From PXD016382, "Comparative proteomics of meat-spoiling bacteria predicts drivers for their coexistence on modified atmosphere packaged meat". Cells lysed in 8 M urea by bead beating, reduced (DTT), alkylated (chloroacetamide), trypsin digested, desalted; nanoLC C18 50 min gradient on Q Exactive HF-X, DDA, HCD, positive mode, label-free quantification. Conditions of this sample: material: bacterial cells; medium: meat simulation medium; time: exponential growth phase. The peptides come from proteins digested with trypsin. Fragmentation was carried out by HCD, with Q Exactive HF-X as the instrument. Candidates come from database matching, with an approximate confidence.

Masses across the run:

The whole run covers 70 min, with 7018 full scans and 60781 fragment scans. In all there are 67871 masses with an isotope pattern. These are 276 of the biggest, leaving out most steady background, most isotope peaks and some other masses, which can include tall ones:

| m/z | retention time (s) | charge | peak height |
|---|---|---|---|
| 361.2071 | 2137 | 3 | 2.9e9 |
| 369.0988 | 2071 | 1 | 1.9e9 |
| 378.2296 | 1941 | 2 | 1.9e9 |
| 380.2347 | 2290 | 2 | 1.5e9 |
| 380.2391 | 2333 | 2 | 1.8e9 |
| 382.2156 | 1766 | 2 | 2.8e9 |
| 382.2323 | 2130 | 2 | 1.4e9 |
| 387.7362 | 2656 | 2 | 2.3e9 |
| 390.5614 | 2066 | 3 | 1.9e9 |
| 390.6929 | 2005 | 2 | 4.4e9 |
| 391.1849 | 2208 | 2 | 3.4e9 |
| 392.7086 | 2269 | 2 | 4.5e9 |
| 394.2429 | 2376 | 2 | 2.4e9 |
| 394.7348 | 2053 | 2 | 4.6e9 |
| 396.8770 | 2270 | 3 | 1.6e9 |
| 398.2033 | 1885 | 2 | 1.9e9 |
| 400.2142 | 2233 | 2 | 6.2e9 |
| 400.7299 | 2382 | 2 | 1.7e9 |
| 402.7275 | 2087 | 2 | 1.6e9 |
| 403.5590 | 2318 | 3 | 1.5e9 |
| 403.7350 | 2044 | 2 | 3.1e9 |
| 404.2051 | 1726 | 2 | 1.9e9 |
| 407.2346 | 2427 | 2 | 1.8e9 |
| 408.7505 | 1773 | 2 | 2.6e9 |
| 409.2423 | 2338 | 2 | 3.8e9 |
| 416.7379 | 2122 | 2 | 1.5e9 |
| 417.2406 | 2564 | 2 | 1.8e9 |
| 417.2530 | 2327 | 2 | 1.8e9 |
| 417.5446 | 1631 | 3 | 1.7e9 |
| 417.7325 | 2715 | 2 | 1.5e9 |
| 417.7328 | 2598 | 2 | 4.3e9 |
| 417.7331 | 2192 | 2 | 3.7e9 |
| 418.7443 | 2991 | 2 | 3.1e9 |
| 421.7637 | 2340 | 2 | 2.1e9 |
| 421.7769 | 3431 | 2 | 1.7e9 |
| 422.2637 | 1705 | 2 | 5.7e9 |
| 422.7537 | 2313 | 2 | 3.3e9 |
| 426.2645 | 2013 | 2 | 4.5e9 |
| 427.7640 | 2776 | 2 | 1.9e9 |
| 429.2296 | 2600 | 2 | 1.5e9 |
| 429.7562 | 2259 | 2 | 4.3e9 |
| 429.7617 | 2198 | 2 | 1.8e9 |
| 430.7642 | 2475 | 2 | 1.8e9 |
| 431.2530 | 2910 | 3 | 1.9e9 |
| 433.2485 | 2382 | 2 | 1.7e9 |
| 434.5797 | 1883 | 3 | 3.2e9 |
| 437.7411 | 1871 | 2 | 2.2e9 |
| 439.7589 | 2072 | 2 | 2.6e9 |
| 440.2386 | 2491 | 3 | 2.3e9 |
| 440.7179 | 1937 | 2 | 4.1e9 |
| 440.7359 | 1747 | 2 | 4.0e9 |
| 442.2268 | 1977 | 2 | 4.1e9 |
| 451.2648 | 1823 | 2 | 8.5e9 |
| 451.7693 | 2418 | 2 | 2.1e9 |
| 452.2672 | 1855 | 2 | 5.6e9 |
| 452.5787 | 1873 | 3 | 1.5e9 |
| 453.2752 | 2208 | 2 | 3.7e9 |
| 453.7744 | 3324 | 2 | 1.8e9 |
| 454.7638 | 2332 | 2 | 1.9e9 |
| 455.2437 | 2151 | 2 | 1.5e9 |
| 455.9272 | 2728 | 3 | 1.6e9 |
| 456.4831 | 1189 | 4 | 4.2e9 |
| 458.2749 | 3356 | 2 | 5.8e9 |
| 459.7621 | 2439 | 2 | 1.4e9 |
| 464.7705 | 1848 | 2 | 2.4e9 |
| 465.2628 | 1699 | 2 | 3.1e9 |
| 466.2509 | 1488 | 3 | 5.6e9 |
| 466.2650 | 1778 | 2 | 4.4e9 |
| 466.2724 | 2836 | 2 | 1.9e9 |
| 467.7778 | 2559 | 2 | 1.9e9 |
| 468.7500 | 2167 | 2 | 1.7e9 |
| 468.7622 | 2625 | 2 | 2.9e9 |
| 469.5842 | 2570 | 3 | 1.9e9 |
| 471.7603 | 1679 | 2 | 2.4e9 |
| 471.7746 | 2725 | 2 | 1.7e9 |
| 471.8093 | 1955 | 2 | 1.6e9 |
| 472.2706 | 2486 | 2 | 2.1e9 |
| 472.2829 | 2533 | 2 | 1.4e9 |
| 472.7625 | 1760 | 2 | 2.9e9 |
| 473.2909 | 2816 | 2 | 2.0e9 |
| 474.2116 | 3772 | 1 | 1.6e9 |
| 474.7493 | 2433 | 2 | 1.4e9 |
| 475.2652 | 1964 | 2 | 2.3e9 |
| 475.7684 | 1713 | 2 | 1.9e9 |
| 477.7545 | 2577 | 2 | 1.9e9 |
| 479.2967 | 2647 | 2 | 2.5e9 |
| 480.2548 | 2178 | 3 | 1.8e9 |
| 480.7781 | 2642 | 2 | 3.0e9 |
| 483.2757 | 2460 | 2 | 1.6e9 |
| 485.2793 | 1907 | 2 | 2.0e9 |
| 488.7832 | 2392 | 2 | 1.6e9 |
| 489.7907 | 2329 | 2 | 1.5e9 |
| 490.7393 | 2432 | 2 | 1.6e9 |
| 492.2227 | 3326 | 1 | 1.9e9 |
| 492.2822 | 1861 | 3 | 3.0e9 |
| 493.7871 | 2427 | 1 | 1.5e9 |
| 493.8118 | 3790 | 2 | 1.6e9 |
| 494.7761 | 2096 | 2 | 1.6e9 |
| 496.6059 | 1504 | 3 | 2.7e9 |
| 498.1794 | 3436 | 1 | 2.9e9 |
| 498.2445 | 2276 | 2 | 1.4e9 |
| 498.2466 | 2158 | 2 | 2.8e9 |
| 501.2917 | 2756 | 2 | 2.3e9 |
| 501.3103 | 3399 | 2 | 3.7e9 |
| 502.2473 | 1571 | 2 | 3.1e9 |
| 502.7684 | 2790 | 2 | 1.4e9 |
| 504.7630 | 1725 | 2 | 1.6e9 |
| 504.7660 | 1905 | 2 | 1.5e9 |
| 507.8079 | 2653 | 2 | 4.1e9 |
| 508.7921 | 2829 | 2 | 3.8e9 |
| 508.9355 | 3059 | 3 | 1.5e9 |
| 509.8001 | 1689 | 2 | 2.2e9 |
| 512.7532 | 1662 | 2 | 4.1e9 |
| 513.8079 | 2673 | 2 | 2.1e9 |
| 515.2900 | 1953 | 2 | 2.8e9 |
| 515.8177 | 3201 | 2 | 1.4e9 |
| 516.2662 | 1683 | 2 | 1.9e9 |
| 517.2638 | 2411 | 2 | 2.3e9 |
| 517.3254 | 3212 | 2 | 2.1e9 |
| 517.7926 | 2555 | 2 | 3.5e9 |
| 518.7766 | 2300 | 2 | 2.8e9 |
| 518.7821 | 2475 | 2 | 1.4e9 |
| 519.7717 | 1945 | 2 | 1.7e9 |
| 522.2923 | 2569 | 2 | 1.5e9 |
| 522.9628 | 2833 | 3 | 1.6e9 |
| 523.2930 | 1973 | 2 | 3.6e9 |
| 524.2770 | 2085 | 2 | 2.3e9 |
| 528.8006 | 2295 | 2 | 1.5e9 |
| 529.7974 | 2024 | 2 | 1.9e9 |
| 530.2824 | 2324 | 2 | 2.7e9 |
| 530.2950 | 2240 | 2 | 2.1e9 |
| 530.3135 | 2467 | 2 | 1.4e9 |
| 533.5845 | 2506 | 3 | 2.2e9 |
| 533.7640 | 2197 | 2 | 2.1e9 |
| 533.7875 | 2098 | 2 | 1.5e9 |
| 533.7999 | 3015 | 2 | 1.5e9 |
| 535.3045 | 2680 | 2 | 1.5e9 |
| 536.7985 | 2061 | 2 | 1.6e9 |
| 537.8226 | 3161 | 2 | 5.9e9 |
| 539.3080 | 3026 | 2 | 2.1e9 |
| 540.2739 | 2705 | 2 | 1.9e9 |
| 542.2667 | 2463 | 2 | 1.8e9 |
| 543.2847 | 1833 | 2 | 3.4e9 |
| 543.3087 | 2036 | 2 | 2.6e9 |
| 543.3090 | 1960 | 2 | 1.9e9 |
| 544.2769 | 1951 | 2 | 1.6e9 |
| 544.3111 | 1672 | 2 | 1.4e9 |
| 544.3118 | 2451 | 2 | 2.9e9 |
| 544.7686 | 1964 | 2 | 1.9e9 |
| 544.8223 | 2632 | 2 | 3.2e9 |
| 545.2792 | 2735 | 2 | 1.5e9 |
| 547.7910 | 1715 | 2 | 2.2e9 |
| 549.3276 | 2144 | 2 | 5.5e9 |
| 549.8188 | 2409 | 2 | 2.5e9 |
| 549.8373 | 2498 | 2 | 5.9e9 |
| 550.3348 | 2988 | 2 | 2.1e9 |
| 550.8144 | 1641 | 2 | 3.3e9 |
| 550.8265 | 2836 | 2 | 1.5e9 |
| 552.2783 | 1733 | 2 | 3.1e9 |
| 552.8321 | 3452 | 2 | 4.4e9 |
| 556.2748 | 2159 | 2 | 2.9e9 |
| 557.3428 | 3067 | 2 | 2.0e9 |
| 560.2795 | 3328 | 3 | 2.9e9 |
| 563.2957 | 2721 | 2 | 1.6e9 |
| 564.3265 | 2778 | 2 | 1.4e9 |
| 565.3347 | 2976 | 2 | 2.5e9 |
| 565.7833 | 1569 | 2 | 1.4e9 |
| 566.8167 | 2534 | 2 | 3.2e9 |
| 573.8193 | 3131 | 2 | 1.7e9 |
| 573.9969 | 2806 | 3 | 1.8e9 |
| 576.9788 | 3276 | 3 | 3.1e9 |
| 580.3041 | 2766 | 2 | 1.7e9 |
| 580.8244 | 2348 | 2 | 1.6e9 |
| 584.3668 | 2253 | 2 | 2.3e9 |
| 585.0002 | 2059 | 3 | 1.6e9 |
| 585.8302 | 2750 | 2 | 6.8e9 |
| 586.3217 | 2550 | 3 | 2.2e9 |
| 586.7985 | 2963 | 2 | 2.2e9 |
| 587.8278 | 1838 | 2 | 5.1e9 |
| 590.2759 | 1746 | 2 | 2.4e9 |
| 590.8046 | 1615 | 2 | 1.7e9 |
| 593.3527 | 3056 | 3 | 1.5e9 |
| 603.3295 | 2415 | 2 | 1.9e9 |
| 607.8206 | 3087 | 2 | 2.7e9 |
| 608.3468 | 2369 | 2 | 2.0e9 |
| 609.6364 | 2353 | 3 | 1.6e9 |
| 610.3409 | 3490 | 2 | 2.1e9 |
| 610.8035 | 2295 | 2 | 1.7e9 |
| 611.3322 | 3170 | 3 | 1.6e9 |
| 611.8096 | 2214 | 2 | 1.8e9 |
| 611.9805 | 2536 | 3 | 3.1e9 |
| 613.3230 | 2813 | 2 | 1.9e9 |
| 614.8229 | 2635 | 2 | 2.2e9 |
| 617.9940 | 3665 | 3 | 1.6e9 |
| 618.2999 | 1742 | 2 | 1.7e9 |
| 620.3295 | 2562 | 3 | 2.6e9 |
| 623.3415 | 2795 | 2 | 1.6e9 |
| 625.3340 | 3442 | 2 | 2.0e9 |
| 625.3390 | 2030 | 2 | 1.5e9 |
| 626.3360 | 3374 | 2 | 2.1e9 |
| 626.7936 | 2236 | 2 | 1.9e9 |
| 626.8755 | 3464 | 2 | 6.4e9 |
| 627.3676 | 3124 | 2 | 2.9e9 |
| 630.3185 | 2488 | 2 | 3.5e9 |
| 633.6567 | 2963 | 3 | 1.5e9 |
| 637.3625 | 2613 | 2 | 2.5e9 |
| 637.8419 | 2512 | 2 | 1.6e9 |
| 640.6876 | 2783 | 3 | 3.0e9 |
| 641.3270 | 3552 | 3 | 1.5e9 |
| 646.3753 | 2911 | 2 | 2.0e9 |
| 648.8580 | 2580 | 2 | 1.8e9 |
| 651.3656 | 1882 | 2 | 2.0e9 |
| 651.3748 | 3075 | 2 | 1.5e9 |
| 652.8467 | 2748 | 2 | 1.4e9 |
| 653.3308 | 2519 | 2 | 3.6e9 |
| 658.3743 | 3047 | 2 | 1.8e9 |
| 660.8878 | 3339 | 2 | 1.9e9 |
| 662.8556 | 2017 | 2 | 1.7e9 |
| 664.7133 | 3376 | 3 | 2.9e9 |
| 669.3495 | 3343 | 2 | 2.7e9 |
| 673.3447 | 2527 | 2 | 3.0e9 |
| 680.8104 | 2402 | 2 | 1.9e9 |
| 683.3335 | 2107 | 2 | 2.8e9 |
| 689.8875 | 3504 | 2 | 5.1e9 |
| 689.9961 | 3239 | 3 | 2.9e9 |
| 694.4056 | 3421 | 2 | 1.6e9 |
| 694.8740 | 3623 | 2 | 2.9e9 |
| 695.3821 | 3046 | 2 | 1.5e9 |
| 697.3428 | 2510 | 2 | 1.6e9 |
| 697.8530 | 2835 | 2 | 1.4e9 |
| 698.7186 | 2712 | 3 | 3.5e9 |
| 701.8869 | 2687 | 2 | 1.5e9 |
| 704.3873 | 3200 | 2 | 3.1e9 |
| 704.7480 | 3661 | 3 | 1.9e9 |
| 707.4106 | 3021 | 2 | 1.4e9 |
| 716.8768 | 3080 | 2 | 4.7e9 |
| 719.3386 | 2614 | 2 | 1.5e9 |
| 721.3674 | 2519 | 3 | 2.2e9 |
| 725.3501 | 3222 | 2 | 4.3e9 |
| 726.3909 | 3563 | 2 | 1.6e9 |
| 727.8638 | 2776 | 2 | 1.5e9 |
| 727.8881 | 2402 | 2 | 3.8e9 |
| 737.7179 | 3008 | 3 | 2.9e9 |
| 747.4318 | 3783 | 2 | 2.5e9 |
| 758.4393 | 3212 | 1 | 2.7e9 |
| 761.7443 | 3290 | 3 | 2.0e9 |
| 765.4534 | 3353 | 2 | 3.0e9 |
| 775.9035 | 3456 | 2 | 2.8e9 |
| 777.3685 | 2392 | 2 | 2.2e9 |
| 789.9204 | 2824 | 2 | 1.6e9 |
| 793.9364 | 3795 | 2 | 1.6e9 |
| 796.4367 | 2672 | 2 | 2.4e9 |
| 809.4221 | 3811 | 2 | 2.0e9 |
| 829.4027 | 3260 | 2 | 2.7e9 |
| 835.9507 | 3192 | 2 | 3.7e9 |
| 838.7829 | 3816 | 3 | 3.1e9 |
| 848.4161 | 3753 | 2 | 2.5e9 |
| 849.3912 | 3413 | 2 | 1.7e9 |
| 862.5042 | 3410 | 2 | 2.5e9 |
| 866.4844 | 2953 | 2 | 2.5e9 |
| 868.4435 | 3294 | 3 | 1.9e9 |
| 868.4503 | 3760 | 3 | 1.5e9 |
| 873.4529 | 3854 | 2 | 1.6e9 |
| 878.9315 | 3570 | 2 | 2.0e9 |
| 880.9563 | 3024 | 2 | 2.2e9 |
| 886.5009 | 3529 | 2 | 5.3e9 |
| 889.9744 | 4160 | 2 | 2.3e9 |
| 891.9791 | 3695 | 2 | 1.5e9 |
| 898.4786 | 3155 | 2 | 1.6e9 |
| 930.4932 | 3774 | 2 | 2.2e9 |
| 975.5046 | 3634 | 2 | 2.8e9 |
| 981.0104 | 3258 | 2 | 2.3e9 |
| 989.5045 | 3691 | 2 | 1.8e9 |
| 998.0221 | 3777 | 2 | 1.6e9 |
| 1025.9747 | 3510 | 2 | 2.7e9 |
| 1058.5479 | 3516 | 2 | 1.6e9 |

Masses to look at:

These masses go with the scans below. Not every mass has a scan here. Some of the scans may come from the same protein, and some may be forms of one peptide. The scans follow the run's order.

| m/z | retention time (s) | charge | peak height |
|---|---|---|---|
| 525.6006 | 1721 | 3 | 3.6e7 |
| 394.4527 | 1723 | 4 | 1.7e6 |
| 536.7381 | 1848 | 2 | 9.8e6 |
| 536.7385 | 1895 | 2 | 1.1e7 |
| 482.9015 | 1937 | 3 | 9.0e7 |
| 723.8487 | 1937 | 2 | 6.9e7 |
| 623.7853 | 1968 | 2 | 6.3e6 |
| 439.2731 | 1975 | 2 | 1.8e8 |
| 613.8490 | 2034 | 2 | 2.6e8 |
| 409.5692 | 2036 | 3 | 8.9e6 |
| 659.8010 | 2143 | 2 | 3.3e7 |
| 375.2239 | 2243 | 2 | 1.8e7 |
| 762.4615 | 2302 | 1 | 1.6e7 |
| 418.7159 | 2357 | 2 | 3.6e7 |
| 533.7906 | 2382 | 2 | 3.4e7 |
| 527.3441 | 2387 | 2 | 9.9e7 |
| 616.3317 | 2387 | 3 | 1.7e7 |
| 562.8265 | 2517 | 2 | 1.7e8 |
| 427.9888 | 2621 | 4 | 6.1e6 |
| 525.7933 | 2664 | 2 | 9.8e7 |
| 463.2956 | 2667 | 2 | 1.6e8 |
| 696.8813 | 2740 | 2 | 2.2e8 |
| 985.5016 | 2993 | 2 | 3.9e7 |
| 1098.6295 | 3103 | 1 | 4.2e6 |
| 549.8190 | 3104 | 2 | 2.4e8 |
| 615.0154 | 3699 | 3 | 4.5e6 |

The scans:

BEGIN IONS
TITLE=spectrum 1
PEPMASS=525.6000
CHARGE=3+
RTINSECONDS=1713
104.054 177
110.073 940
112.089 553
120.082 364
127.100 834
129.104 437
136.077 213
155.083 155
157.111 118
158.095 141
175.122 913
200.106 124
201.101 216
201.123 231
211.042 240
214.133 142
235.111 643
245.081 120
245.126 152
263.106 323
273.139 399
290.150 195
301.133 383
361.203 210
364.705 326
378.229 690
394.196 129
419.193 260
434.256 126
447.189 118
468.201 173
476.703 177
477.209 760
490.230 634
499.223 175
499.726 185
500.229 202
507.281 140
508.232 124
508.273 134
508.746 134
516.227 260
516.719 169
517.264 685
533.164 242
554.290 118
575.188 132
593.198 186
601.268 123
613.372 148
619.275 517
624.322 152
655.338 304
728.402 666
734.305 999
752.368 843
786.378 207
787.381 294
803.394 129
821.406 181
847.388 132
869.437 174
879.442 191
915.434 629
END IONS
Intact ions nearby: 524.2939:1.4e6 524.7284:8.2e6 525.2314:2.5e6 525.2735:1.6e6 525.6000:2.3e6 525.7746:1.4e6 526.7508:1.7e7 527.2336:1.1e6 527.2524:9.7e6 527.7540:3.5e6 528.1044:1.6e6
Sequences that fit:
1) KKVDAADIDEAEDR (0.99)
Protein: ATP-dependent zinc metalloprotease FtsH (ftsH, A0AB35G1V3)
Ions assigned: 112.089 = imm R-NH3, 129.104 = b2++, 157.111 = y1-H2O, 158.095 = y1-NH3, 175.122 = y1, 290.150 = y2, 301.133 = y5-H2O++, 364.705 = b7++, 419.193 = y3, 490.230 = y4, 601.268 = y5-H2O, 613.372 = b6, 619.275 = y5, 728.402 = b7, 734.305 = y6, 847.388 = y7

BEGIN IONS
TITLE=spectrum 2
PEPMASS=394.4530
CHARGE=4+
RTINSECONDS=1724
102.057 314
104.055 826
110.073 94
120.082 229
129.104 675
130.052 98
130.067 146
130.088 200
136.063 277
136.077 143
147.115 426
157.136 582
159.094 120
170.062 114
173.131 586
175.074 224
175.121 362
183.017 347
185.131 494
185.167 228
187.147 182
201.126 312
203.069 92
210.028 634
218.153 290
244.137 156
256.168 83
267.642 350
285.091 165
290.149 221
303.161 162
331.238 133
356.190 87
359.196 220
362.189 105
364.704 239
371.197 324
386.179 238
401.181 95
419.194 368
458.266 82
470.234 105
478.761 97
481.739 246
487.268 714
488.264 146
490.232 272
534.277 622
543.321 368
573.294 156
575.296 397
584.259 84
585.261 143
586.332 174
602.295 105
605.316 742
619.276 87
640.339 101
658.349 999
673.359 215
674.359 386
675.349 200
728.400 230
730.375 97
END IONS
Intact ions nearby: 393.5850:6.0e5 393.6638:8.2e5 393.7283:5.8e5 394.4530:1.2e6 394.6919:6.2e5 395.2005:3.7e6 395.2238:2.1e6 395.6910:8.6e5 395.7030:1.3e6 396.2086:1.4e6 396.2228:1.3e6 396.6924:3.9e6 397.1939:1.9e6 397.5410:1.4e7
The same neutral mass as scan 1, in a different charge state and at about the same time. Recurring here: scan 1's b2++, b7, b7++, y1, y2, y3, y4 and y5.
Sequences that fit:
1) KKVDAADIDEAEDR (0.99)
Protein: ATP-dependent zinc metalloprotease FtsH (ftsH, A0AB35G1V3)
Ions assigned: 102.057 = imm E, 129.104 = b2++, 175.121 = y1, 290.149 = y2, 356.190 = b7-NH3++, 364.704 = b7++, 401.181 = y3-H2O, 419.194 = y3, 478.761 = b9++, 490.232 = y4, 534.277 = b10-H2O++, 619.276 = y5, 728.400 = b7

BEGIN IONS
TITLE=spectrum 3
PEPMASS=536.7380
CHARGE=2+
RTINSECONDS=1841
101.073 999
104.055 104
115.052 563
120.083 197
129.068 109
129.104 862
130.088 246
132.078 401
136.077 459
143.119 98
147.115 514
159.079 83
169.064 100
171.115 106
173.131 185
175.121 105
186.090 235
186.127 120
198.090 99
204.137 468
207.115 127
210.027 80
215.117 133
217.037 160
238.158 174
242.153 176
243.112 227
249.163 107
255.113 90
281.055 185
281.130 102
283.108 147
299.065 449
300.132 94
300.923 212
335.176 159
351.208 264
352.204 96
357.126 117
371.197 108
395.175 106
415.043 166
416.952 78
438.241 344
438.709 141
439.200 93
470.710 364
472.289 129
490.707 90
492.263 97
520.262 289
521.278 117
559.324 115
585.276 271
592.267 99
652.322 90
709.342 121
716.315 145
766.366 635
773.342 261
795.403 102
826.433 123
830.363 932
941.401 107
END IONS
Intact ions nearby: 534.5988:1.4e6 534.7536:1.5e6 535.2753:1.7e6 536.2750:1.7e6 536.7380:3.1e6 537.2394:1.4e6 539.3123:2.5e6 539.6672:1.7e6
Sequences that fit:
1) GGQGGMM(+15.99)SFGK (0.98)
Protein: ATP-dependent zinc metalloprotease FtsH (ftsH, A0AB35G1V3)
Ions assigned: 101.073 = imm Q, 104.055 = imm M, 115.052 = b2, 120.083 = imm F, 129.104 = y1-H2O, 130.088 = y1-NH3, 147.115 = y1, 186.127 = y2-H2O, 204.137 = y2, 215.117 = a3, 243.112 = b3, 283.108 = b4-NH3, 300.132 = b4, 351.208 = y3, 438.241 = y4, 470.710 = y9-H2O++, 521.278 = y5-CH4SO, 585.276 = y5, 652.322 = y6-CH4SO, 709.342 = y7-CH4SO, 716.315 = y6, 766.366 = y8-CH4SO, 773.342 = y7, 830.363 = y8, 941.401 = y9-NH3

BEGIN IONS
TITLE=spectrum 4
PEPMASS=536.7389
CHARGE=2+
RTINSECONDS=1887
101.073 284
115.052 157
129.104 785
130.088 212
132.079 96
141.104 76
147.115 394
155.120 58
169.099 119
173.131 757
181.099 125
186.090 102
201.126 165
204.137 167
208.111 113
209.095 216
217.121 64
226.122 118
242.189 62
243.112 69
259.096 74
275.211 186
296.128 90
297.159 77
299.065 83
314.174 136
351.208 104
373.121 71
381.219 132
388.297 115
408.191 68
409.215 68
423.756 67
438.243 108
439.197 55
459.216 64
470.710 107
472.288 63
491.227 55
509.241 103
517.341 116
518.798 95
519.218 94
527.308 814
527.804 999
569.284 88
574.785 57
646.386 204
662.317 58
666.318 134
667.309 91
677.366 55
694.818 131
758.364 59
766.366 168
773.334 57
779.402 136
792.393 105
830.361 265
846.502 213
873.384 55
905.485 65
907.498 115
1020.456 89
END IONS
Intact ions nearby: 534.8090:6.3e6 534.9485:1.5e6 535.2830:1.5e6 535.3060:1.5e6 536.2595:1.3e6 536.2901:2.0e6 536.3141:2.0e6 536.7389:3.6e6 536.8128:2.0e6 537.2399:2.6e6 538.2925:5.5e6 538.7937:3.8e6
Same precursor as scan 3. A modification may sit on another residue here, which would move the fragments between the two sites. Recurring here: that scan's b2, b3, y1, y2, y3, y4, y7 and y8.
Sequences that fit:
1) GGQGGM(+15.99)MSFGK (0.90)
2) GGQGGMM(+15.99)SFGK (0.05)
The peaks do not settle the modification site.
Protein: ATP-dependent zinc metalloprotease FtsH (ftsH, A0AB35G1V3)
Ions assigned (top candidate): 101.073 = imm Q, 115.052 = b2, 129.104 = y1-H2O, 130.088 = y1-NH3, 147.115 = y1, 204.137 = y2, 243.112 = b3, 351.208 = y3, 438.243 = y4, 470.710 = y9-H2O++, 569.284 = y5, 766.366 = y8-CH4SO, 773.334 = y7, 830.361 = y8

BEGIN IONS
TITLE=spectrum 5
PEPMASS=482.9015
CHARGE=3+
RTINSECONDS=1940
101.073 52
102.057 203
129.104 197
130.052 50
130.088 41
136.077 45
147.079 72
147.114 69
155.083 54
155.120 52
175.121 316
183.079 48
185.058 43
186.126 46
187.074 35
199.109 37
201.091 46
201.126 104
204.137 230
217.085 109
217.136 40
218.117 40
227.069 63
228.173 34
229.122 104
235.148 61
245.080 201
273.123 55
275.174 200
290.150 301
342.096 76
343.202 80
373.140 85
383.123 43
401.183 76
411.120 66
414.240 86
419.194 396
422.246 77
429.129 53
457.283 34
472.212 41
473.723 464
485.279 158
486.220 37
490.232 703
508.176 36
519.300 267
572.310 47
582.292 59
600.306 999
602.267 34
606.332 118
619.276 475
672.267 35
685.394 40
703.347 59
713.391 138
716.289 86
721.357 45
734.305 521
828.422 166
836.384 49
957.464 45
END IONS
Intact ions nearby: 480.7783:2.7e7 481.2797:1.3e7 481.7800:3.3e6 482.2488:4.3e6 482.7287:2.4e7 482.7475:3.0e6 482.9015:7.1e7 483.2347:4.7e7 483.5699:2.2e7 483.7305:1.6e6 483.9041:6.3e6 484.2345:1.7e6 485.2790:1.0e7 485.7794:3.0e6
Compared with scan 1, this peptide measures about 128.10 Da lighter. The peaks in common include that scan's y1, y2, y3, y4, y5 and y6. Moved by the same mass: that scan's b6 to 485.279 (b5 here), b7 to 600.306 (b6 here).
Sequences that fit:
1) KVDAADIDEAEDR (0.99)
Protein: ATP-dependent zinc metalloprotease FtsH (ftsH, A0AB35G1V3)
Ions assigned: 102.057 = imm E, 175.121 = y1, 183.079 = int(EA-H2O), 187.074 = int(DA), 199.109 = b4-NH3++, 201.091 = int(EA), 201.126 = int(DI-CO), 217.085 = int(DE-CO), 227.069 = int(DE-H2O), 228.173 = b2, 229.122 = int(DI), 245.080 = int(DE), 273.123 = y2-NH3, 290.150 = y2, 343.202 = b3, 373.140 = int(DAAD), 401.183 = y3-H2O, 414.240 = b4, 419.194 = y3, 457.283 = a5, 485.279 = b5, 490.232 = y4, 572.310 = a6, 582.292 = b6-H2O, 600.306 = b6, 619.276 = y5, 685.394 = a7, 713.391 = b7, 716.289 = y6-H2O, 734.305 = y6, 828.422 = b8, 957.464 = b9

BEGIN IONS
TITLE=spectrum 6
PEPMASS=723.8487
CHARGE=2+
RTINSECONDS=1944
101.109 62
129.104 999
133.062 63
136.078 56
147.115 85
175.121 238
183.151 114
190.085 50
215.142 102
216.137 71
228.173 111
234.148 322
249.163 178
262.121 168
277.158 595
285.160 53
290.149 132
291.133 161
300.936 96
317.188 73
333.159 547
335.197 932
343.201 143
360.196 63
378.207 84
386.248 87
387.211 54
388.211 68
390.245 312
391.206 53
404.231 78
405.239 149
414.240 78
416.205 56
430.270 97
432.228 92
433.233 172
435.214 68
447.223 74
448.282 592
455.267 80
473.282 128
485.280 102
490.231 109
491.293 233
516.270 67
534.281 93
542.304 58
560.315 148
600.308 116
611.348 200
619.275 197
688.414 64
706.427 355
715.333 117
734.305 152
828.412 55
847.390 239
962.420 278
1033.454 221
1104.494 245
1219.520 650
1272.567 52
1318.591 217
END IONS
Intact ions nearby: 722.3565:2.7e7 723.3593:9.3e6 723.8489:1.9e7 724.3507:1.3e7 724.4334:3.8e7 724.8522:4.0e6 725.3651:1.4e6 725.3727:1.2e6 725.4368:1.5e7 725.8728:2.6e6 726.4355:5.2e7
The same neutral mass as scan 5, in a different charge state and at about the same time. Recurring here: scan 5's b5, b6, b8, y1, y2, y4, y5 and y6.
Sequences that fit:
1) KVDAADIDEAEDR (0.99)
Protein: ATP-dependent zinc metalloprotease FtsH (ftsH, A0AB35G1V3)
Ions assigned: 101.109 = a1, 175.121 = y1, 228.173 = b2, 290.149 = y2, 343.201 = b3, 414.240 = b4, 485.280 = b5, 490.231 = y4, 600.308 = b6, 619.275 = y5, 715.333 = precursor-NH3++, 734.305 = y6, 828.412 = b8, 847.390 = y7, 962.420 = y8, 1033.454 = y9, 1104.494 = y10, 1219.520 = y11, 1272.567 = b12, 1318.591 = y12

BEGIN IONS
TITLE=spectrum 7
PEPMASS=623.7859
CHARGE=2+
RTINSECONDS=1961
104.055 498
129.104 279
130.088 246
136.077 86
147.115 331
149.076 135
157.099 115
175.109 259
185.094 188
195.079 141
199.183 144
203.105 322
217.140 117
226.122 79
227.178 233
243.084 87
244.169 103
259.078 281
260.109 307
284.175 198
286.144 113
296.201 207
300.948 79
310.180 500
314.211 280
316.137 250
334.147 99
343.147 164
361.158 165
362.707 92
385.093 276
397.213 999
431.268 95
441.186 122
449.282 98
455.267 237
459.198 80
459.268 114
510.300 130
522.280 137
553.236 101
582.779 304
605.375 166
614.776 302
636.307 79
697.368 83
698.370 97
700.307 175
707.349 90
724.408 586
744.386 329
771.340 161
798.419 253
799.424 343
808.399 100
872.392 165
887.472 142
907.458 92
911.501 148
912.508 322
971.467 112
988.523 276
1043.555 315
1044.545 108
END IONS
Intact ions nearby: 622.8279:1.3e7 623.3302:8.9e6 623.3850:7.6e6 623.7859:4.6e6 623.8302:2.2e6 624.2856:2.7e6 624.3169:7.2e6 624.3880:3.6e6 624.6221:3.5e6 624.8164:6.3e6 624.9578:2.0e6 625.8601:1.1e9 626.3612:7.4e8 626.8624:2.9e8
Sequences that fit:
1) QM(+15.99)VTAFGM(+15.99)SDK (0.99)
Protein: ATP-dependent zinc metalloprotease FtsH (ftsH, A0AB35G1V3)
Ions assigned: 104.055 = imm M, 129.104 = y1-H2O, 130.088 = y1-NH3, 147.115 = y1, 259.078 = b2-NH3, 459.198 = b4-NH3, 553.236 = y5, 614.776 = precursor-H2O++, 636.307 = y6-CH4SO, 700.307 = y6, 707.349 = y7-CH4SO, 771.340 = y7, 808.399 = y8-CH4SO, 872.392 = y8, 907.458 = y9-CH4SO, 971.467 = y9
Probably mixed in: MQTYPATPNPK, 2+, precursor 624.32. Ions: 244.169 = y2, 260.109 = b2, 361.158 = b3, 455.267 = y4, 724.408 = y7, 887.472 = y8, 988.523 = y9

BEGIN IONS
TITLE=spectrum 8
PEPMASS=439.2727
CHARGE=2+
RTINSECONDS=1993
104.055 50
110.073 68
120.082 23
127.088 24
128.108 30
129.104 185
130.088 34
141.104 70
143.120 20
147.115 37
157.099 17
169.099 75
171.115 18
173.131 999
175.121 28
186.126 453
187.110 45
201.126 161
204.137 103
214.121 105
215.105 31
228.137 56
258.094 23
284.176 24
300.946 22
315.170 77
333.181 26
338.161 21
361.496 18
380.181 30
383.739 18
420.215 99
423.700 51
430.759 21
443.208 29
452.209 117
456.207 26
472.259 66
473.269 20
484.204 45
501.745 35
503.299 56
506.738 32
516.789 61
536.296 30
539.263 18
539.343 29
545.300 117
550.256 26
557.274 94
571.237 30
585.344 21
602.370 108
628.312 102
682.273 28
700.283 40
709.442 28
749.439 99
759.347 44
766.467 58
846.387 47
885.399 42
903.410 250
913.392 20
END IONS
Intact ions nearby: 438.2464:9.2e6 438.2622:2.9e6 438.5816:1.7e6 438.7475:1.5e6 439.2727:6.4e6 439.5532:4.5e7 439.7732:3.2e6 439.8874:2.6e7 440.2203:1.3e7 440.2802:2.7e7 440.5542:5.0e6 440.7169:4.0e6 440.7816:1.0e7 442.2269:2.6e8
Sequences that fit:
1) KFVVATGR (0.50)
2) KFVSLGAR (0.15)
Another sequence also explains some of the peaks.
Protein: Isoleucine--tRNA ligase (ileS, A0AB35FYW9), if the peptide is right
Ions assigned (top candidate): 120.082 = imm F, 175.121 = y1, 430.759 = precursor-NH3++, 503.299 = y5, 585.344 = y6-NH3, 602.370 = y6, 749.439 = y7

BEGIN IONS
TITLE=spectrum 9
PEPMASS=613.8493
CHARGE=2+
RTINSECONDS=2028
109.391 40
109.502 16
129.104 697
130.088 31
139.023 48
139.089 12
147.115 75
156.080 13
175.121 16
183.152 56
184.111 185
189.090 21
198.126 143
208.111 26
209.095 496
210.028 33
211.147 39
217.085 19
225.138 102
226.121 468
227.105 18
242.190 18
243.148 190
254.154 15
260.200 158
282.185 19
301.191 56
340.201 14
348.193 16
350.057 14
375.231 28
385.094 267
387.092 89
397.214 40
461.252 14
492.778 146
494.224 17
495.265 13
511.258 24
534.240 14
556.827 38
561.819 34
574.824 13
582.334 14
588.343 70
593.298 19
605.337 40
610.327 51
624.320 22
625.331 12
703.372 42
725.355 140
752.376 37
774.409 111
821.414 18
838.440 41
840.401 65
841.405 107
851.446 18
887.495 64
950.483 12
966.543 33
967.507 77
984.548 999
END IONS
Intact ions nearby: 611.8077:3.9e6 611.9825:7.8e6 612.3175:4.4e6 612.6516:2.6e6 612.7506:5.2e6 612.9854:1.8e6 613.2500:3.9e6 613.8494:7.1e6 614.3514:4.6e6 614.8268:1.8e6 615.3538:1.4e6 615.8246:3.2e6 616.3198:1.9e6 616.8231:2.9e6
Sequences that fit:
1) NKPLADNVDLK (0.99)
Protein: ATP-dependent zinc metalloprotease FtsH (ftsH, A0AB35G1V3)
Ions assigned: 129.104 = y1-H2O, 130.088 = y1-NH3, 147.115 = y1, 183.152 = int(PL-CO), 211.147 = int(PL), 225.138 = b2-H2O, 226.121 = b2-NH3, 242.190 = y2-H2O, 243.148 = b2, 254.154 = b5-NH3++, 260.200 = y2, 282.185 = int(PLA), 340.201 = b3, 375.231 = y3, 397.214 = int(PLAD), 492.778 = y9++, 511.258 = int(PLADN), 556.827 = y10++, 588.343 = y5, 605.337 = precursor-NH3++, 610.327 = int(PLADNV), 703.372 = y6, 774.409 = y7, 887.495 = y8, 966.543 = y9-H2O, 984.548 = y9

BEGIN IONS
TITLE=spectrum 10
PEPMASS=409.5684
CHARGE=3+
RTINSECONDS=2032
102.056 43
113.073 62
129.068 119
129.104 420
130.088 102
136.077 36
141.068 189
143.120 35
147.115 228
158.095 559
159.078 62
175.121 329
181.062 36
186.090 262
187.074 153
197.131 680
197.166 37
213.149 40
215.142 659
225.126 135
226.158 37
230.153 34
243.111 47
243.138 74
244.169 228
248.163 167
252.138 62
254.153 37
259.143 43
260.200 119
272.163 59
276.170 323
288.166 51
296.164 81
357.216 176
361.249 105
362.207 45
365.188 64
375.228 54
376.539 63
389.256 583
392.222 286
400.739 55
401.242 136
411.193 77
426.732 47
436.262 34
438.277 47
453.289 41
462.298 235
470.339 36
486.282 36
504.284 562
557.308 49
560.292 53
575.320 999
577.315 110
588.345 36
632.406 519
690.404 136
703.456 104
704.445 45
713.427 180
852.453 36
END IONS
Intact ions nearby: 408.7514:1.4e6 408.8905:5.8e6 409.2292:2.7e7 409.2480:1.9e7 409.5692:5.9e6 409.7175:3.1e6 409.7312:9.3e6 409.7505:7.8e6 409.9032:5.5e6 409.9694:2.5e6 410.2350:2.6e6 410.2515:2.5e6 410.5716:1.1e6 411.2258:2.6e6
Same neutral mass as scan 9, at another charge and at about the same time. Shared peaks include scan 9's y1, y2, y3 and y5.
Sequences that fit:
1) NKPLADNVDLK (0.90)
Protein: ATP-dependent zinc metalloprotease FtsH (ftsH, A0AB35G1V3)
Ions assigned: 113.073 = b2-H2O++, 129.104 = y1-H2O, 130.088 = y1-NH3, 147.115 = y1, 254.153 = b5-NH3++, 260.200 = y2, 357.216 = y3-H2O, 375.228 = y3, 426.732 = b8++, 436.262 = b4-NH3, 453.289 = b4, 588.345 = y5, 852.453 = b8
Probably mixed in: NAGITLTK, 2+, precursor 409.25. Ions: 186.090 = b2, 243.111 = b3, 248.163 = y2, 361.249 = y3, 462.298 = y4, 632.406 = y6

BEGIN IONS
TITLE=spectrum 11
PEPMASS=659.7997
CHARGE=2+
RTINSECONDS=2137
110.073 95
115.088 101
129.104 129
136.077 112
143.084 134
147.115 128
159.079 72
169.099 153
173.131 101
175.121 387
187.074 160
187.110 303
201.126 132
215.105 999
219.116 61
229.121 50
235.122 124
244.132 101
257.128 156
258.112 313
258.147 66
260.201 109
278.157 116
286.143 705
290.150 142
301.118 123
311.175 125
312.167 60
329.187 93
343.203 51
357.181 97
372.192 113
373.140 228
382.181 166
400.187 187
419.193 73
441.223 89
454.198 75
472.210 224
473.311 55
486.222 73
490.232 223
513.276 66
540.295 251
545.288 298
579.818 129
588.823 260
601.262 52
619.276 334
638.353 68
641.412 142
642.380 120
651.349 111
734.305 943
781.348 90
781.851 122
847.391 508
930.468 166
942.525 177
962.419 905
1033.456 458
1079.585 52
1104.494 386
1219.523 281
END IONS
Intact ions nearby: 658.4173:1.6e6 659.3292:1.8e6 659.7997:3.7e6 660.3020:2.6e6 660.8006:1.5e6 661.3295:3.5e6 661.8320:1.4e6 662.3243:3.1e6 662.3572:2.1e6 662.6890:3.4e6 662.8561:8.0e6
Relative to scan 5, this peptide measures about 128.10 Da lighter. Recurring here: scan 5's y1, y2, y3, y4, y5 and y6. Shifted by that mass: that scan's b3 to 215.105 (b2 here), b4 to 286.143 (b3 here), b5 to 357.181 (b4 here), b6 to 472.210 (b5 here).
Sequences that fit:
1) VDAADIDEAEDR (0.99)
Protein: ATP-dependent zinc metalloprotease FtsH (ftsH, A0AB35G1V3)
Ions assigned: 115.088 = int(AA-CO), 143.084 = int(AA), 159.079 = int(DA-CO), 175.121 = y1, 187.074 = int(DA), 187.110 = a2, 201.126 = int(DI-CO), 215.105 = b2, 229.121 = int(DI), 258.112 = int(DAA), 258.147 = a3, 286.143 = b3, 290.150 = y2, 329.187 = a4, 357.181 = b4, 373.140 = int(DAAD), 419.193 = y3, 454.198 = b5-H2O, 472.210 = b5, 490.232 = y4, 601.262 = y5-H2O, 619.276 = y5, 734.305 = y6, 847.391 = y7, 962.419 = y8, 1033.456 = y9, 1104.494 = y10, 1219.523 = y11

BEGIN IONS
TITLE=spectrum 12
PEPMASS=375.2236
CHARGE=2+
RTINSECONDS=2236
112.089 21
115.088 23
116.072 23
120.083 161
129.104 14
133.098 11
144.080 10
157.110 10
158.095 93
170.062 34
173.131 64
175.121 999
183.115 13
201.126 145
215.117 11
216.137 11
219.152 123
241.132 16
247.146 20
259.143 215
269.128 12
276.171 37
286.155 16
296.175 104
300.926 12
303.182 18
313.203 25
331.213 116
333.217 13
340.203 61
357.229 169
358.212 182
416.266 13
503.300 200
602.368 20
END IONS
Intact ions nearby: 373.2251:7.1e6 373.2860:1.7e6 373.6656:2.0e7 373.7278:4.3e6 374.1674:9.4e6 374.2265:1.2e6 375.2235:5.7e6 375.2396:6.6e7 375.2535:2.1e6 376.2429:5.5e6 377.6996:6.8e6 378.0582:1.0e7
Sequences that fit:
1) FVSLGAR (0.85)
Protein: ATP-dependent zinc metalloprotease FtsH (ftsH, A0AB35G1V3)
Ions assigned: 112.089 = imm R-NH3, 120.083 = imm F, 157.110 = y1-H2O, 158.095 = y1-NH3, 173.131 = int(SL-CO), 175.121 = y1, 183.115 = int(SL-H2O), 201.126 = int(SL), 219.152 = a2, 247.146 = b2, 286.155 = y3-NH3, 303.182 = y3, 416.266 = y4, 503.300 = y5, 602.368 = y6

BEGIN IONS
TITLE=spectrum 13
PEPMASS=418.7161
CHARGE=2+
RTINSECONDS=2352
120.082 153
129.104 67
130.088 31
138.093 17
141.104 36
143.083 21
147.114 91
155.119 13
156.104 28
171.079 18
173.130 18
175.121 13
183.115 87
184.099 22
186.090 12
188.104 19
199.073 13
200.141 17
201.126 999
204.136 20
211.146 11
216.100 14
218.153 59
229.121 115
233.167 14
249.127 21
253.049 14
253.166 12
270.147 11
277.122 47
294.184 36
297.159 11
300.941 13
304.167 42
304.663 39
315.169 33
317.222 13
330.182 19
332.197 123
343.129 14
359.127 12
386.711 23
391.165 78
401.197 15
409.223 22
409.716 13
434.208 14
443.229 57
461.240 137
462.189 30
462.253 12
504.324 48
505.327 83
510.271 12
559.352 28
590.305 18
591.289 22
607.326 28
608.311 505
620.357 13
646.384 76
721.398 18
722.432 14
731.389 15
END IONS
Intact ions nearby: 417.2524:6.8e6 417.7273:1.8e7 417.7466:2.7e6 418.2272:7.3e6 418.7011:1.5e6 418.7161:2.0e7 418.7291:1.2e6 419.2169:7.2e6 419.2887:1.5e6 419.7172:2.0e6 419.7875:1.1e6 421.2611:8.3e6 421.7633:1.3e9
Sequences that fit:
1) DLFENAK (0.99)
Protein: ATP-dependent zinc metalloprotease FtsH (ftsH, A0AB35G1V3)
Ions assigned: 120.082 = imm F, 129.104 = y1-H2O, 130.088 = y1-NH3, 147.114 = y1, 186.090 = int(NA), 200.141 = y2-H2O, 201.126 = a2, 218.153 = y2, 229.121 = b2, 249.127 = int(FE-CO), 277.122 = int(FE), 304.663 = y5++, 315.169 = y3-NH3, 332.197 = y3, 391.165 = int(FEN), 443.229 = y4-H2O, 461.240 = y4, 590.305 = y5-H2O, 591.289 = y5-NH3, 608.311 = y5, 721.398 = y6

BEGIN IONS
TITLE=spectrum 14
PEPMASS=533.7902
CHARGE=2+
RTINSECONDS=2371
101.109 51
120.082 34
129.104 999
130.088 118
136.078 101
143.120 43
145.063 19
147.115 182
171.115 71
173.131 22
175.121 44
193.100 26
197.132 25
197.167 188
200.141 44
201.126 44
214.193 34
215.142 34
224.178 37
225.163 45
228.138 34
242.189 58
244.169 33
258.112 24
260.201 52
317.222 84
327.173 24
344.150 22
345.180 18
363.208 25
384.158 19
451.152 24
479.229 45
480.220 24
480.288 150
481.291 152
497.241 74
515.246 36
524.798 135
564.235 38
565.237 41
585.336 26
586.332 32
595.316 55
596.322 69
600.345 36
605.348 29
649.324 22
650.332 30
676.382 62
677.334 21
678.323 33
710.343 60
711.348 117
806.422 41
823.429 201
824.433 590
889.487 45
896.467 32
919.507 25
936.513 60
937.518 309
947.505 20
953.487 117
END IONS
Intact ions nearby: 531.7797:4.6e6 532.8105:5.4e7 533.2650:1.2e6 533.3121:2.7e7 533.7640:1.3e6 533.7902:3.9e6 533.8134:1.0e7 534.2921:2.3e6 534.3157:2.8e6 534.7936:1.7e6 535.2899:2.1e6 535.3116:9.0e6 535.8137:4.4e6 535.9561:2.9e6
Sequences that fit:
1) IGGYALM(+15.99)TPK (0.99)
Protein: ATP-dependent zinc metalloprotease FtsH (ftsH, A0AB35G1V3)
Ions assigned: 101.109 = imm K, 129.104 = y1-H2O, 130.088 = y1-NH3, 136.078 = imm Y, 143.120 = a2, 147.115 = y1, 171.115 = b2, 200.141 = a3, 228.138 = b3, 244.169 = y2, 676.382 = y6, 889.487 = y9-CH4SO, 896.467 = y8, 953.487 = y9
Probably mixed in: KILDDYGLK, 2+, precursor 532.81. Ions: 242.189 = b2, 260.201 = y2, 317.222 = y3, 480.288 = y4, 585.336 = b5, 595.316 = y5, 710.343 = y6, 823.429 = y7, 936.513 = y8

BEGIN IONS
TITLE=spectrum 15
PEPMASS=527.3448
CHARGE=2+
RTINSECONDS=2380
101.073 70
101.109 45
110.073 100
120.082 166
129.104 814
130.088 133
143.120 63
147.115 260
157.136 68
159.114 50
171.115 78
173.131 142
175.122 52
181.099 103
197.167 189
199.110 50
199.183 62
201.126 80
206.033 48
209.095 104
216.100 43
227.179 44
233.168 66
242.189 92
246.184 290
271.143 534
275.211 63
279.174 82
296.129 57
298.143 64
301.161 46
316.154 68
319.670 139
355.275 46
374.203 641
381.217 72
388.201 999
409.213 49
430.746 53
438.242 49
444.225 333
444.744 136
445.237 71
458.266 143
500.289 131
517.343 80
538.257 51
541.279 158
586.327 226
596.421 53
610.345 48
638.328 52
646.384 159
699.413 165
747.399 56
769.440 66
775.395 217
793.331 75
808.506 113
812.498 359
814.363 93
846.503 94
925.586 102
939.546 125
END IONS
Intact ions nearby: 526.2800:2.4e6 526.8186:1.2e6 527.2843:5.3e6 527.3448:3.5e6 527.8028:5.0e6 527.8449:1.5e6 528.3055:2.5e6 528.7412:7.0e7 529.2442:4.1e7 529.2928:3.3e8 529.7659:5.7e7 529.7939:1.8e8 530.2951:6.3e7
Sequences that fit:
1) KILIGAPDVK (0.99)
Protein: ATP-dependent zinc metalloprotease FtsH (ftsH, A0AB35G1V3)
Ions assigned: 101.109 = a1, 129.104 = y1-H2O, 130.088 = y1-NH3, 147.115 = y1, 242.189 = b2, 246.184 = y2, 355.275 = b3, 458.266 = y4, 586.327 = y6, 596.421 = b6, 699.413 = y7, 808.506 = b8, 812.498 = y8, 925.586 = y9

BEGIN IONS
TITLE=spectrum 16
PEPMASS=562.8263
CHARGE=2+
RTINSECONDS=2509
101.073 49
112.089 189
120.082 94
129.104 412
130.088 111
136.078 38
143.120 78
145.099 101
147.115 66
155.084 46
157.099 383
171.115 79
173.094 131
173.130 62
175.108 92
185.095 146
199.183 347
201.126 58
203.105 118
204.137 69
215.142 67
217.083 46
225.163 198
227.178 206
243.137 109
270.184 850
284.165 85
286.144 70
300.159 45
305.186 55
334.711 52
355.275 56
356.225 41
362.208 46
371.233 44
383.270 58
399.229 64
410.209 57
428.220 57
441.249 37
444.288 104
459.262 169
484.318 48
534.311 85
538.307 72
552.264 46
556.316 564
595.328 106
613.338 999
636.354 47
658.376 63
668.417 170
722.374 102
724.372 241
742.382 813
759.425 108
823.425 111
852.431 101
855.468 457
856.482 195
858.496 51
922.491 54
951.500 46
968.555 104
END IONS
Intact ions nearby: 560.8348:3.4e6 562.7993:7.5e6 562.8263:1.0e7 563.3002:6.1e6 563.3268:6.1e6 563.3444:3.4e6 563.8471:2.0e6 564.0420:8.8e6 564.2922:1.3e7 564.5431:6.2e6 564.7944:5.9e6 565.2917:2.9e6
Sequences that fit:
1) GVLLEGPPGTGK (0.99)
Protein: ATP-dependent zinc metalloprotease FtsH (ftsH, A0AB35G1V3)
Ions assigned: 129.104 = a2, 130.088 = y1-NH3, 147.115 = y1, 155.084 = int(GP), 157.099 = b2, 199.183 = int(LL-CO), 204.137 = y2, 215.142 = int(LE-CO), 227.178 = int(LL), 243.137 = int(LE), 270.184 = b3, 300.159 = int(LEG), 305.186 = y3, 355.275 = a4, 356.225 = int(LLE), 362.208 = y4, 383.270 = b4, 410.209 = int(PPGTG), 441.249 = y5-H2O, 459.262 = y5, 534.311 = y11++, 538.307 = y6-H2O, 556.316 = y6, 595.328 = y7-H2O, 613.338 = y7, 724.372 = y8-H2O, 742.382 = y8, 855.468 = y9, 968.555 = y10

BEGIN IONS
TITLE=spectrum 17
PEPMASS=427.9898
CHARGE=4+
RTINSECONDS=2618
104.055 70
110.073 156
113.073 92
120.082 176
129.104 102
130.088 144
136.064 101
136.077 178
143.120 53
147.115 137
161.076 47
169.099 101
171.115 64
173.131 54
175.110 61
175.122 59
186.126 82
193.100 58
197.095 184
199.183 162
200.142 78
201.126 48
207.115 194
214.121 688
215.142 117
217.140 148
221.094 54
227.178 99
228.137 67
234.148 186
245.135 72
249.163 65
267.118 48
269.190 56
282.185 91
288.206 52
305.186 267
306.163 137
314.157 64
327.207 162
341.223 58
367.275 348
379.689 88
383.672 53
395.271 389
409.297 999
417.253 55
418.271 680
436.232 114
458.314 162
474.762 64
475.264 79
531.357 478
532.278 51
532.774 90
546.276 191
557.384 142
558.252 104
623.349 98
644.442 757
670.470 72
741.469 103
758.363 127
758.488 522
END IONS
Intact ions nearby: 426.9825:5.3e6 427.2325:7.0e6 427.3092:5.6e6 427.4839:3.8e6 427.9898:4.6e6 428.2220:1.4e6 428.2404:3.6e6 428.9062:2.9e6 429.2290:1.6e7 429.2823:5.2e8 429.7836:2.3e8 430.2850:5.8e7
Sequences that fit:
1) TTAYHEAGHALVGLIR (0.90)
Protein: ATP-dependent zinc metalloprotease FtsH (ftsH, A0AB35G1V3)
Ions assigned: 110.073 = imm H, 136.077 = imm Y, 175.110 = a2, 175.122 = y1, 288.206 = y2, 458.314 = y4, 557.384 = y5, 670.470 = y6

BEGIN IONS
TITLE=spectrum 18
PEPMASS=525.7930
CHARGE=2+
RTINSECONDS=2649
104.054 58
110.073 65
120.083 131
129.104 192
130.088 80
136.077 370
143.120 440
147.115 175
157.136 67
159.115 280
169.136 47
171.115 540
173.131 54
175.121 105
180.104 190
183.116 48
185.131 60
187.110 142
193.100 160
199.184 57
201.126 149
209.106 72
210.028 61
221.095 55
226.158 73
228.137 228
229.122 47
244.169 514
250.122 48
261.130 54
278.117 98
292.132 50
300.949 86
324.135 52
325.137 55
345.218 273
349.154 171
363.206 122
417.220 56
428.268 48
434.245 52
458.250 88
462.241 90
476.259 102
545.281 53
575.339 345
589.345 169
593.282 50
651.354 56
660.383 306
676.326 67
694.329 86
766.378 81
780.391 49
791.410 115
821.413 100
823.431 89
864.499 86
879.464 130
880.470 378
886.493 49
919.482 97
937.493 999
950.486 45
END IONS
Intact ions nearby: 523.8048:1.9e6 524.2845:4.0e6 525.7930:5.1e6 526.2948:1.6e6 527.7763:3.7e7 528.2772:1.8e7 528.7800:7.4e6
Relative to scan 14, this peptide measures about 15.99 Da lighter. Recurring here: scan 14's b2, b3, y1 and y2. Moved by the same mass: scan 14's y6 to 660.383, y8 to 880.470, y9 to 937.493.
Sequences that fit:
1) IGGYALMTPK (0.99)
Protein: ATP-dependent zinc metalloprotease FtsH (ftsH, A0AB35G1V3)
Ions assigned: 104.054 = imm M, 129.104 = y1-H2O, 130.088 = y1-NH3, 136.077 = imm Y, 143.120 = a2, 147.115 = y1, 157.136 = int(AL-CO), 171.115 = b2, 185.131 = int(AL), 193.100 = int(GY-CO), 221.095 = int(GY), 226.158 = y2-H2O, 228.137 = b3, 244.169 = y2, 278.117 = int(GGY), 292.132 = int(GYA), 345.218 = y3, 349.154 = int(GGYA), 417.220 = int(ALMT), 434.245 = a5, 458.250 = y4-H2O, 462.241 = b5, 476.259 = y4, 589.345 = y5, 660.383 = y6, 880.470 = y8, 919.482 = y9-H2O, 937.493 = y9

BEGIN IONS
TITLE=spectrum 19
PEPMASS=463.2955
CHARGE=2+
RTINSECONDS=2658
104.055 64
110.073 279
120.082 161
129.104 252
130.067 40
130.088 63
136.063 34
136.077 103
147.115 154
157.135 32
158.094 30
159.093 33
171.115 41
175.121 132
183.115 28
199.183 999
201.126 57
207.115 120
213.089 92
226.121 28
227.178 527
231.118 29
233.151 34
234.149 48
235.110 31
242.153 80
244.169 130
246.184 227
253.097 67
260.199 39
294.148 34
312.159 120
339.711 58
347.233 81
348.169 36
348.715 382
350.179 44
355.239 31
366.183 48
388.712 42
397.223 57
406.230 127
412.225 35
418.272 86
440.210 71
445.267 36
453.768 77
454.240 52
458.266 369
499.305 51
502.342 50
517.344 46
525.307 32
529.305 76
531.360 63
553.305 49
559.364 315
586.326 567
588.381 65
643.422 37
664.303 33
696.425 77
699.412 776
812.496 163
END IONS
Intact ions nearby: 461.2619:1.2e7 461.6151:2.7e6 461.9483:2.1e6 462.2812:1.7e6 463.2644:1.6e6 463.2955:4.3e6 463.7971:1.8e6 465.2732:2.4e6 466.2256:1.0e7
Relative to scan 15, the neutral mass is about 128.10 Da lighter. The peaks in common include that scan's y1, y2, y4, y6, y7 and y8. Shifted by that mass: that scan's b3 to 227.178 (b2 here).
Sequences that fit:
1) ILIGAPDVK (0.99)
Protein: ATP-dependent zinc metalloprotease FtsH (ftsH, A0AB35G1V3)
Ions assigned: 129.104 = y1-H2O, 130.088 = y1-NH3, 147.115 = y1, 171.115 = int(IG), 199.183 = a2, 213.089 = int(PD), 226.121 = int(GAP), 227.178 = b2, 242.153 = int(IGA), 246.184 = y2, 312.159 = int(PDV), 355.239 = int(LIGA), 458.266 = y4, 529.305 = y5, 586.326 = y6, 699.412 = y7, 812.496 = y8

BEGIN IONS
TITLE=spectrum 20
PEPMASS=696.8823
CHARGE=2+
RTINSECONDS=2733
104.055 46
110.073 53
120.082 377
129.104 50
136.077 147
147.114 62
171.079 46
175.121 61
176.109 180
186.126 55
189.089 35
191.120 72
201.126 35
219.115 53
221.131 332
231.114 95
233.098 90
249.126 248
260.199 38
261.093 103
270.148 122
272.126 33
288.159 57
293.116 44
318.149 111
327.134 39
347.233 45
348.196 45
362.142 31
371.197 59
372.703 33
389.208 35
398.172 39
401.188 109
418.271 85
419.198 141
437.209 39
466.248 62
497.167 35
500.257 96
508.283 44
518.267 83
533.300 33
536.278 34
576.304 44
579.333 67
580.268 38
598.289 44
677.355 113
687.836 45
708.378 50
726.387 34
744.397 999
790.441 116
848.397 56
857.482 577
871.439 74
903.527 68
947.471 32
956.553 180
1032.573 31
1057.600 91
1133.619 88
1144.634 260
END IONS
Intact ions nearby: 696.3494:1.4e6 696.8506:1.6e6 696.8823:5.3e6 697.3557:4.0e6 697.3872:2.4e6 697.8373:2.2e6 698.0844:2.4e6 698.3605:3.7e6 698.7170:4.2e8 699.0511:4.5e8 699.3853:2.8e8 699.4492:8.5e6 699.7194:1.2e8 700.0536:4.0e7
Sequences that fit:
1) FTSTVLPNDASLK (0.99)
Protein: ATP-dependent zinc metalloprotease FtsH (ftsH, A0AB35G1V3)
Ions assigned: 120.082 = imm F, 129.104 = y1-H2O, 147.114 = y1, 171.079 = int(TS-H2O), 189.089 = int(TS), 201.126 = int(TV), 221.131 = a2, 231.114 = b2-H2O, 249.126 = b2, 260.199 = y2, 270.148 = int(STV-H2O), 288.159 = int(STV), 318.149 = b3-H2O, 327.134 = int(PND), 347.233 = y3, 372.703 = y7++, 389.208 = int(TSTV), 398.172 = int(PNDA), 418.271 = y4, 419.198 = b4-H2O, 437.209 = b4, 508.283 = a5, 518.267 = b5-H2O, 533.300 = y5, 536.278 = b5, 598.289 = int(PNDASL), 726.387 = y7-H2O, 744.397 = y7, 857.482 = y8, 956.553 = y9, 1057.600 = y10, 1144.634 = y11

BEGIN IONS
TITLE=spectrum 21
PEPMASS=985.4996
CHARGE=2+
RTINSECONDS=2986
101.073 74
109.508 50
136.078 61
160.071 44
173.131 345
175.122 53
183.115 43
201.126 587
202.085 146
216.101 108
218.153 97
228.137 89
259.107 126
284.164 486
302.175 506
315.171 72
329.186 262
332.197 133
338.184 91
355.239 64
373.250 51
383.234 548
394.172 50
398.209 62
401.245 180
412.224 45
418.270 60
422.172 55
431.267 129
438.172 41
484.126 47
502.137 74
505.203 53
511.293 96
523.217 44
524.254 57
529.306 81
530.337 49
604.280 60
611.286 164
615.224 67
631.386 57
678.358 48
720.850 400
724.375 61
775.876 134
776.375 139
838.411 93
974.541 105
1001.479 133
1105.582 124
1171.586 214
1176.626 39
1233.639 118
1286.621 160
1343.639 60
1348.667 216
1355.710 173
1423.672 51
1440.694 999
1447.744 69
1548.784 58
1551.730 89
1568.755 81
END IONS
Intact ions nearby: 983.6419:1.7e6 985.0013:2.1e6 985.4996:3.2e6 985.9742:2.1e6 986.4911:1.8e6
Sequences that fit:
1) SITVQPGN(+0.98)GIYNISGEYR picked at isotope +1 (0.90)
Protein: ATP-dependent zinc metalloprotease FtsH (ftsH, A0AB35G1V3)
Ions assigned: 101.073 = imm Q, 136.078 = imm Y, 173.131 = a2, 175.122 = y1, 183.115 = b2-H2O, 201.126 = b2, 228.137 = int(VQ), 284.164 = b3-H2O, 302.175 = b3, 315.171 = int(NIS), 329.186 = int(TVQ), 338.184 = y2, 373.250 = a4, 383.234 = b4-H2O, 401.245 = b4, 511.293 = b5-H2O, 524.254 = y4, 529.306 = b5, 611.286 = y5, 720.850 = y13++, 724.375 = y6, 775.876 = y14-H2O++, 776.375 = y14-NH3++, 838.411 = y7, 1001.479 = y8, 1171.586 = y10, 1286.621 = y11, 1343.639 = y12, 1423.672 = y13-NH3, 1440.694 = y13, 1551.730 = y14-NH3, 1568.755 = y14

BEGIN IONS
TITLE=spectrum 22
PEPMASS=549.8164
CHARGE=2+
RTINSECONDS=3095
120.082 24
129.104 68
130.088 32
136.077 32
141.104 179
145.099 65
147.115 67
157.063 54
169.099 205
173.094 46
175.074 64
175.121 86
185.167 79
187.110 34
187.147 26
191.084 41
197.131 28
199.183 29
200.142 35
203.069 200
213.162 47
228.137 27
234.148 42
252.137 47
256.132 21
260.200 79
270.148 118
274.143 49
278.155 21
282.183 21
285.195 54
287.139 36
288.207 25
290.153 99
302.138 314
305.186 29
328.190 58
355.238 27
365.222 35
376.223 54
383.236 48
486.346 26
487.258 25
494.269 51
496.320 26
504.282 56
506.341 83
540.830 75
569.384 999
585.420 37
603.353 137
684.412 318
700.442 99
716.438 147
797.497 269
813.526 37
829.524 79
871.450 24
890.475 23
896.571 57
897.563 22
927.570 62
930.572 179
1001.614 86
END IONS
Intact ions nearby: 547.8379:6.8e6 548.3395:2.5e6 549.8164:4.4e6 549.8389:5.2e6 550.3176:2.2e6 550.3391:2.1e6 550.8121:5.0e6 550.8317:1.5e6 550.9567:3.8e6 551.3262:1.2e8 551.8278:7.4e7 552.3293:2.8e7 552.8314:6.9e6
Sequences that fit:
1) SDVLDPALLR (0.99)
Protein: ATP-dependent zinc metalloprotease FtsH (ftsH, A0AB35G1V3)
Ions assigned: 141.104 = int(PA-CO), 169.099 = int(PA), 175.074 = a2, 175.121 = y1, 185.167 = int(VL-CO), 203.069 = b2, 213.162 = int(VL), 274.143 = a3, 282.183 = int(PAL), 285.195 = y5++, 288.207 = y2, 302.138 = b3, 328.190 = int(DVL), 569.384 = y5, 684.412 = y6, 797.497 = y7, 896.571 = y8
Probably mixed in: TANIDVLVVR, 2+, precursor 550.34. Ions: 173.094 = b2, 287.139 = b3, 486.346 = y4, 700.442 = y6, 813.526 = y7, 927.570 = y8

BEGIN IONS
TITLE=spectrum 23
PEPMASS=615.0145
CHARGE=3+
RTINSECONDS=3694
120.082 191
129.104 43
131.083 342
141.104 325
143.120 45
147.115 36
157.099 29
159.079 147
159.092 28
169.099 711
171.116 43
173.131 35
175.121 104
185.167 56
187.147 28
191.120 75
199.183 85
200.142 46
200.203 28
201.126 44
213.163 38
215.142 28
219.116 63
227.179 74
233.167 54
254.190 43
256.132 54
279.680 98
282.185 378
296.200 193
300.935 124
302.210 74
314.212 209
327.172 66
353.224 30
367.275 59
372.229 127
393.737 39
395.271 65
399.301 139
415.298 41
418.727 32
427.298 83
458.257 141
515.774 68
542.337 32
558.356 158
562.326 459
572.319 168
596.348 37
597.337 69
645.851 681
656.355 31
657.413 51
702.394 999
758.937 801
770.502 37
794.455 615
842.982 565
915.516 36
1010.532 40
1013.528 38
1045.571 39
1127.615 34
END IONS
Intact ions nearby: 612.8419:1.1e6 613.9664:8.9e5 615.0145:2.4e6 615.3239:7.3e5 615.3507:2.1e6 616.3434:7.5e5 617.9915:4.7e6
Sequences that fit:
1) SAPAIIFIDEIDAVGRR (0.99)
Protein: ATP-dependent zinc metalloprotease FtsH (ftsH, A0AB35G1V3)
Ions assigned: 120.082 = imm F, 129.104 = int(VG-CO), 131.083 = a2, 141.104 = int(AP-CO), 143.120 = int(AV-CO), 157.099 = int(VG), 159.079 = b2, 169.099 = int(AP), 171.116 = int(AV), 175.121 = y1, 199.183 = int(II-CO), 227.179 = int(II), 256.132 = b3, 279.680 = y5++, 282.185 = int(PAI), 327.172 = b4, 353.224 = int(APAI), 393.737 = y7++, 395.271 = int(PAII), 458.257 = y8++, 515.774 = y9++, 542.337 = int(PAIIF), 558.356 = y5, 562.326 = y15+++, 572.319 = y10++, 645.851 = y11++, 656.355 = y6-NH3, 702.394 = y12++, 758.937 = y13++, 794.455 = y14++, 842.982 = y15++, 915.516 = y8

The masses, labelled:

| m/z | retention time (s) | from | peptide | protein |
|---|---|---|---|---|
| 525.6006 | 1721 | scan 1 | KKVDAADIDEAEDR | ftsH |
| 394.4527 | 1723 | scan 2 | KKVDAADIDEAEDR | ftsH |
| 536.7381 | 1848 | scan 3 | GGQGGMM(+15.99)SFGK | ftsH |
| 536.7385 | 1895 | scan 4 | GGQGGM(+15.99)MSFGK (site uncertain) | ftsH |
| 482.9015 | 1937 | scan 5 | KVDAADIDEAEDR | ftsH |
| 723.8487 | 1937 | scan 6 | KVDAADIDEAEDR | ftsH |
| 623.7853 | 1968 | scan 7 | QM(+15.99)VTAFGM(+15.99)SDK | ftsH |
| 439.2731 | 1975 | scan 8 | KFVVATGR (uncertain) | ileS, if the peptide is right |
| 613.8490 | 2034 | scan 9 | NKPLADNVDLK | ftsH |
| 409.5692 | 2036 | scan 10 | NKPLADNVDLK | ftsH |
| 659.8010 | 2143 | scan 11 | VDAADIDEAEDR | ftsH |
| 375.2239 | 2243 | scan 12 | FVSLGAR | ftsH |
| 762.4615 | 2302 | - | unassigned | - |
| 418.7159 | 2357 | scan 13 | DLFENAK | ftsH |
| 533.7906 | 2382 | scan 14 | IGGYALM(+15.99)TPK | ftsH |
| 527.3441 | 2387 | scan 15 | KILIGAPDVK | ftsH |
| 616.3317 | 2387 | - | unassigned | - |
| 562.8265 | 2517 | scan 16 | GVLLEGPPGTGK | ftsH |
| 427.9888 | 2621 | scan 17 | TTAYHEAGHALVGLIR | ftsH |
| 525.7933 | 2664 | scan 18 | IGGYALMTPK | ftsH |
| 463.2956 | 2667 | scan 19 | ILIGAPDVK | ftsH |
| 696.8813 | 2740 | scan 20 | FTSTVLPNDASLK | ftsH |
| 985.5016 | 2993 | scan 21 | SITVQPGN(+0.98)GIYNISGEYR picked at isotope +1 | ftsH |
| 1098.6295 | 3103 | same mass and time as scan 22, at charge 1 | SDVLDPALLR | ftsH |
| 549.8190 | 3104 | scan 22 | SDVLDPALLR | ftsH |
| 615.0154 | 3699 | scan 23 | SAPAIIFIDEIDAVGRR | ftsH |

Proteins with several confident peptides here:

- Scans 1, 2, 3, 4, 5, 6, 7, 9, 10, 11, 12, 13, 14, 15, 16, 17, 18, 19, 20, 21, 22 and 23: 17 peptides of ATP-dependent zinc metalloprotease FtsH (ftsH, A0AB35G1V3). These scans cover residues 57-74, 97-109, 161-171, 212-218, 222-233, 270-276, 278-294, 335-344, 351-360, 372-382, 413-426, 445-460, 477-486 and 535-545 of its 694 residues.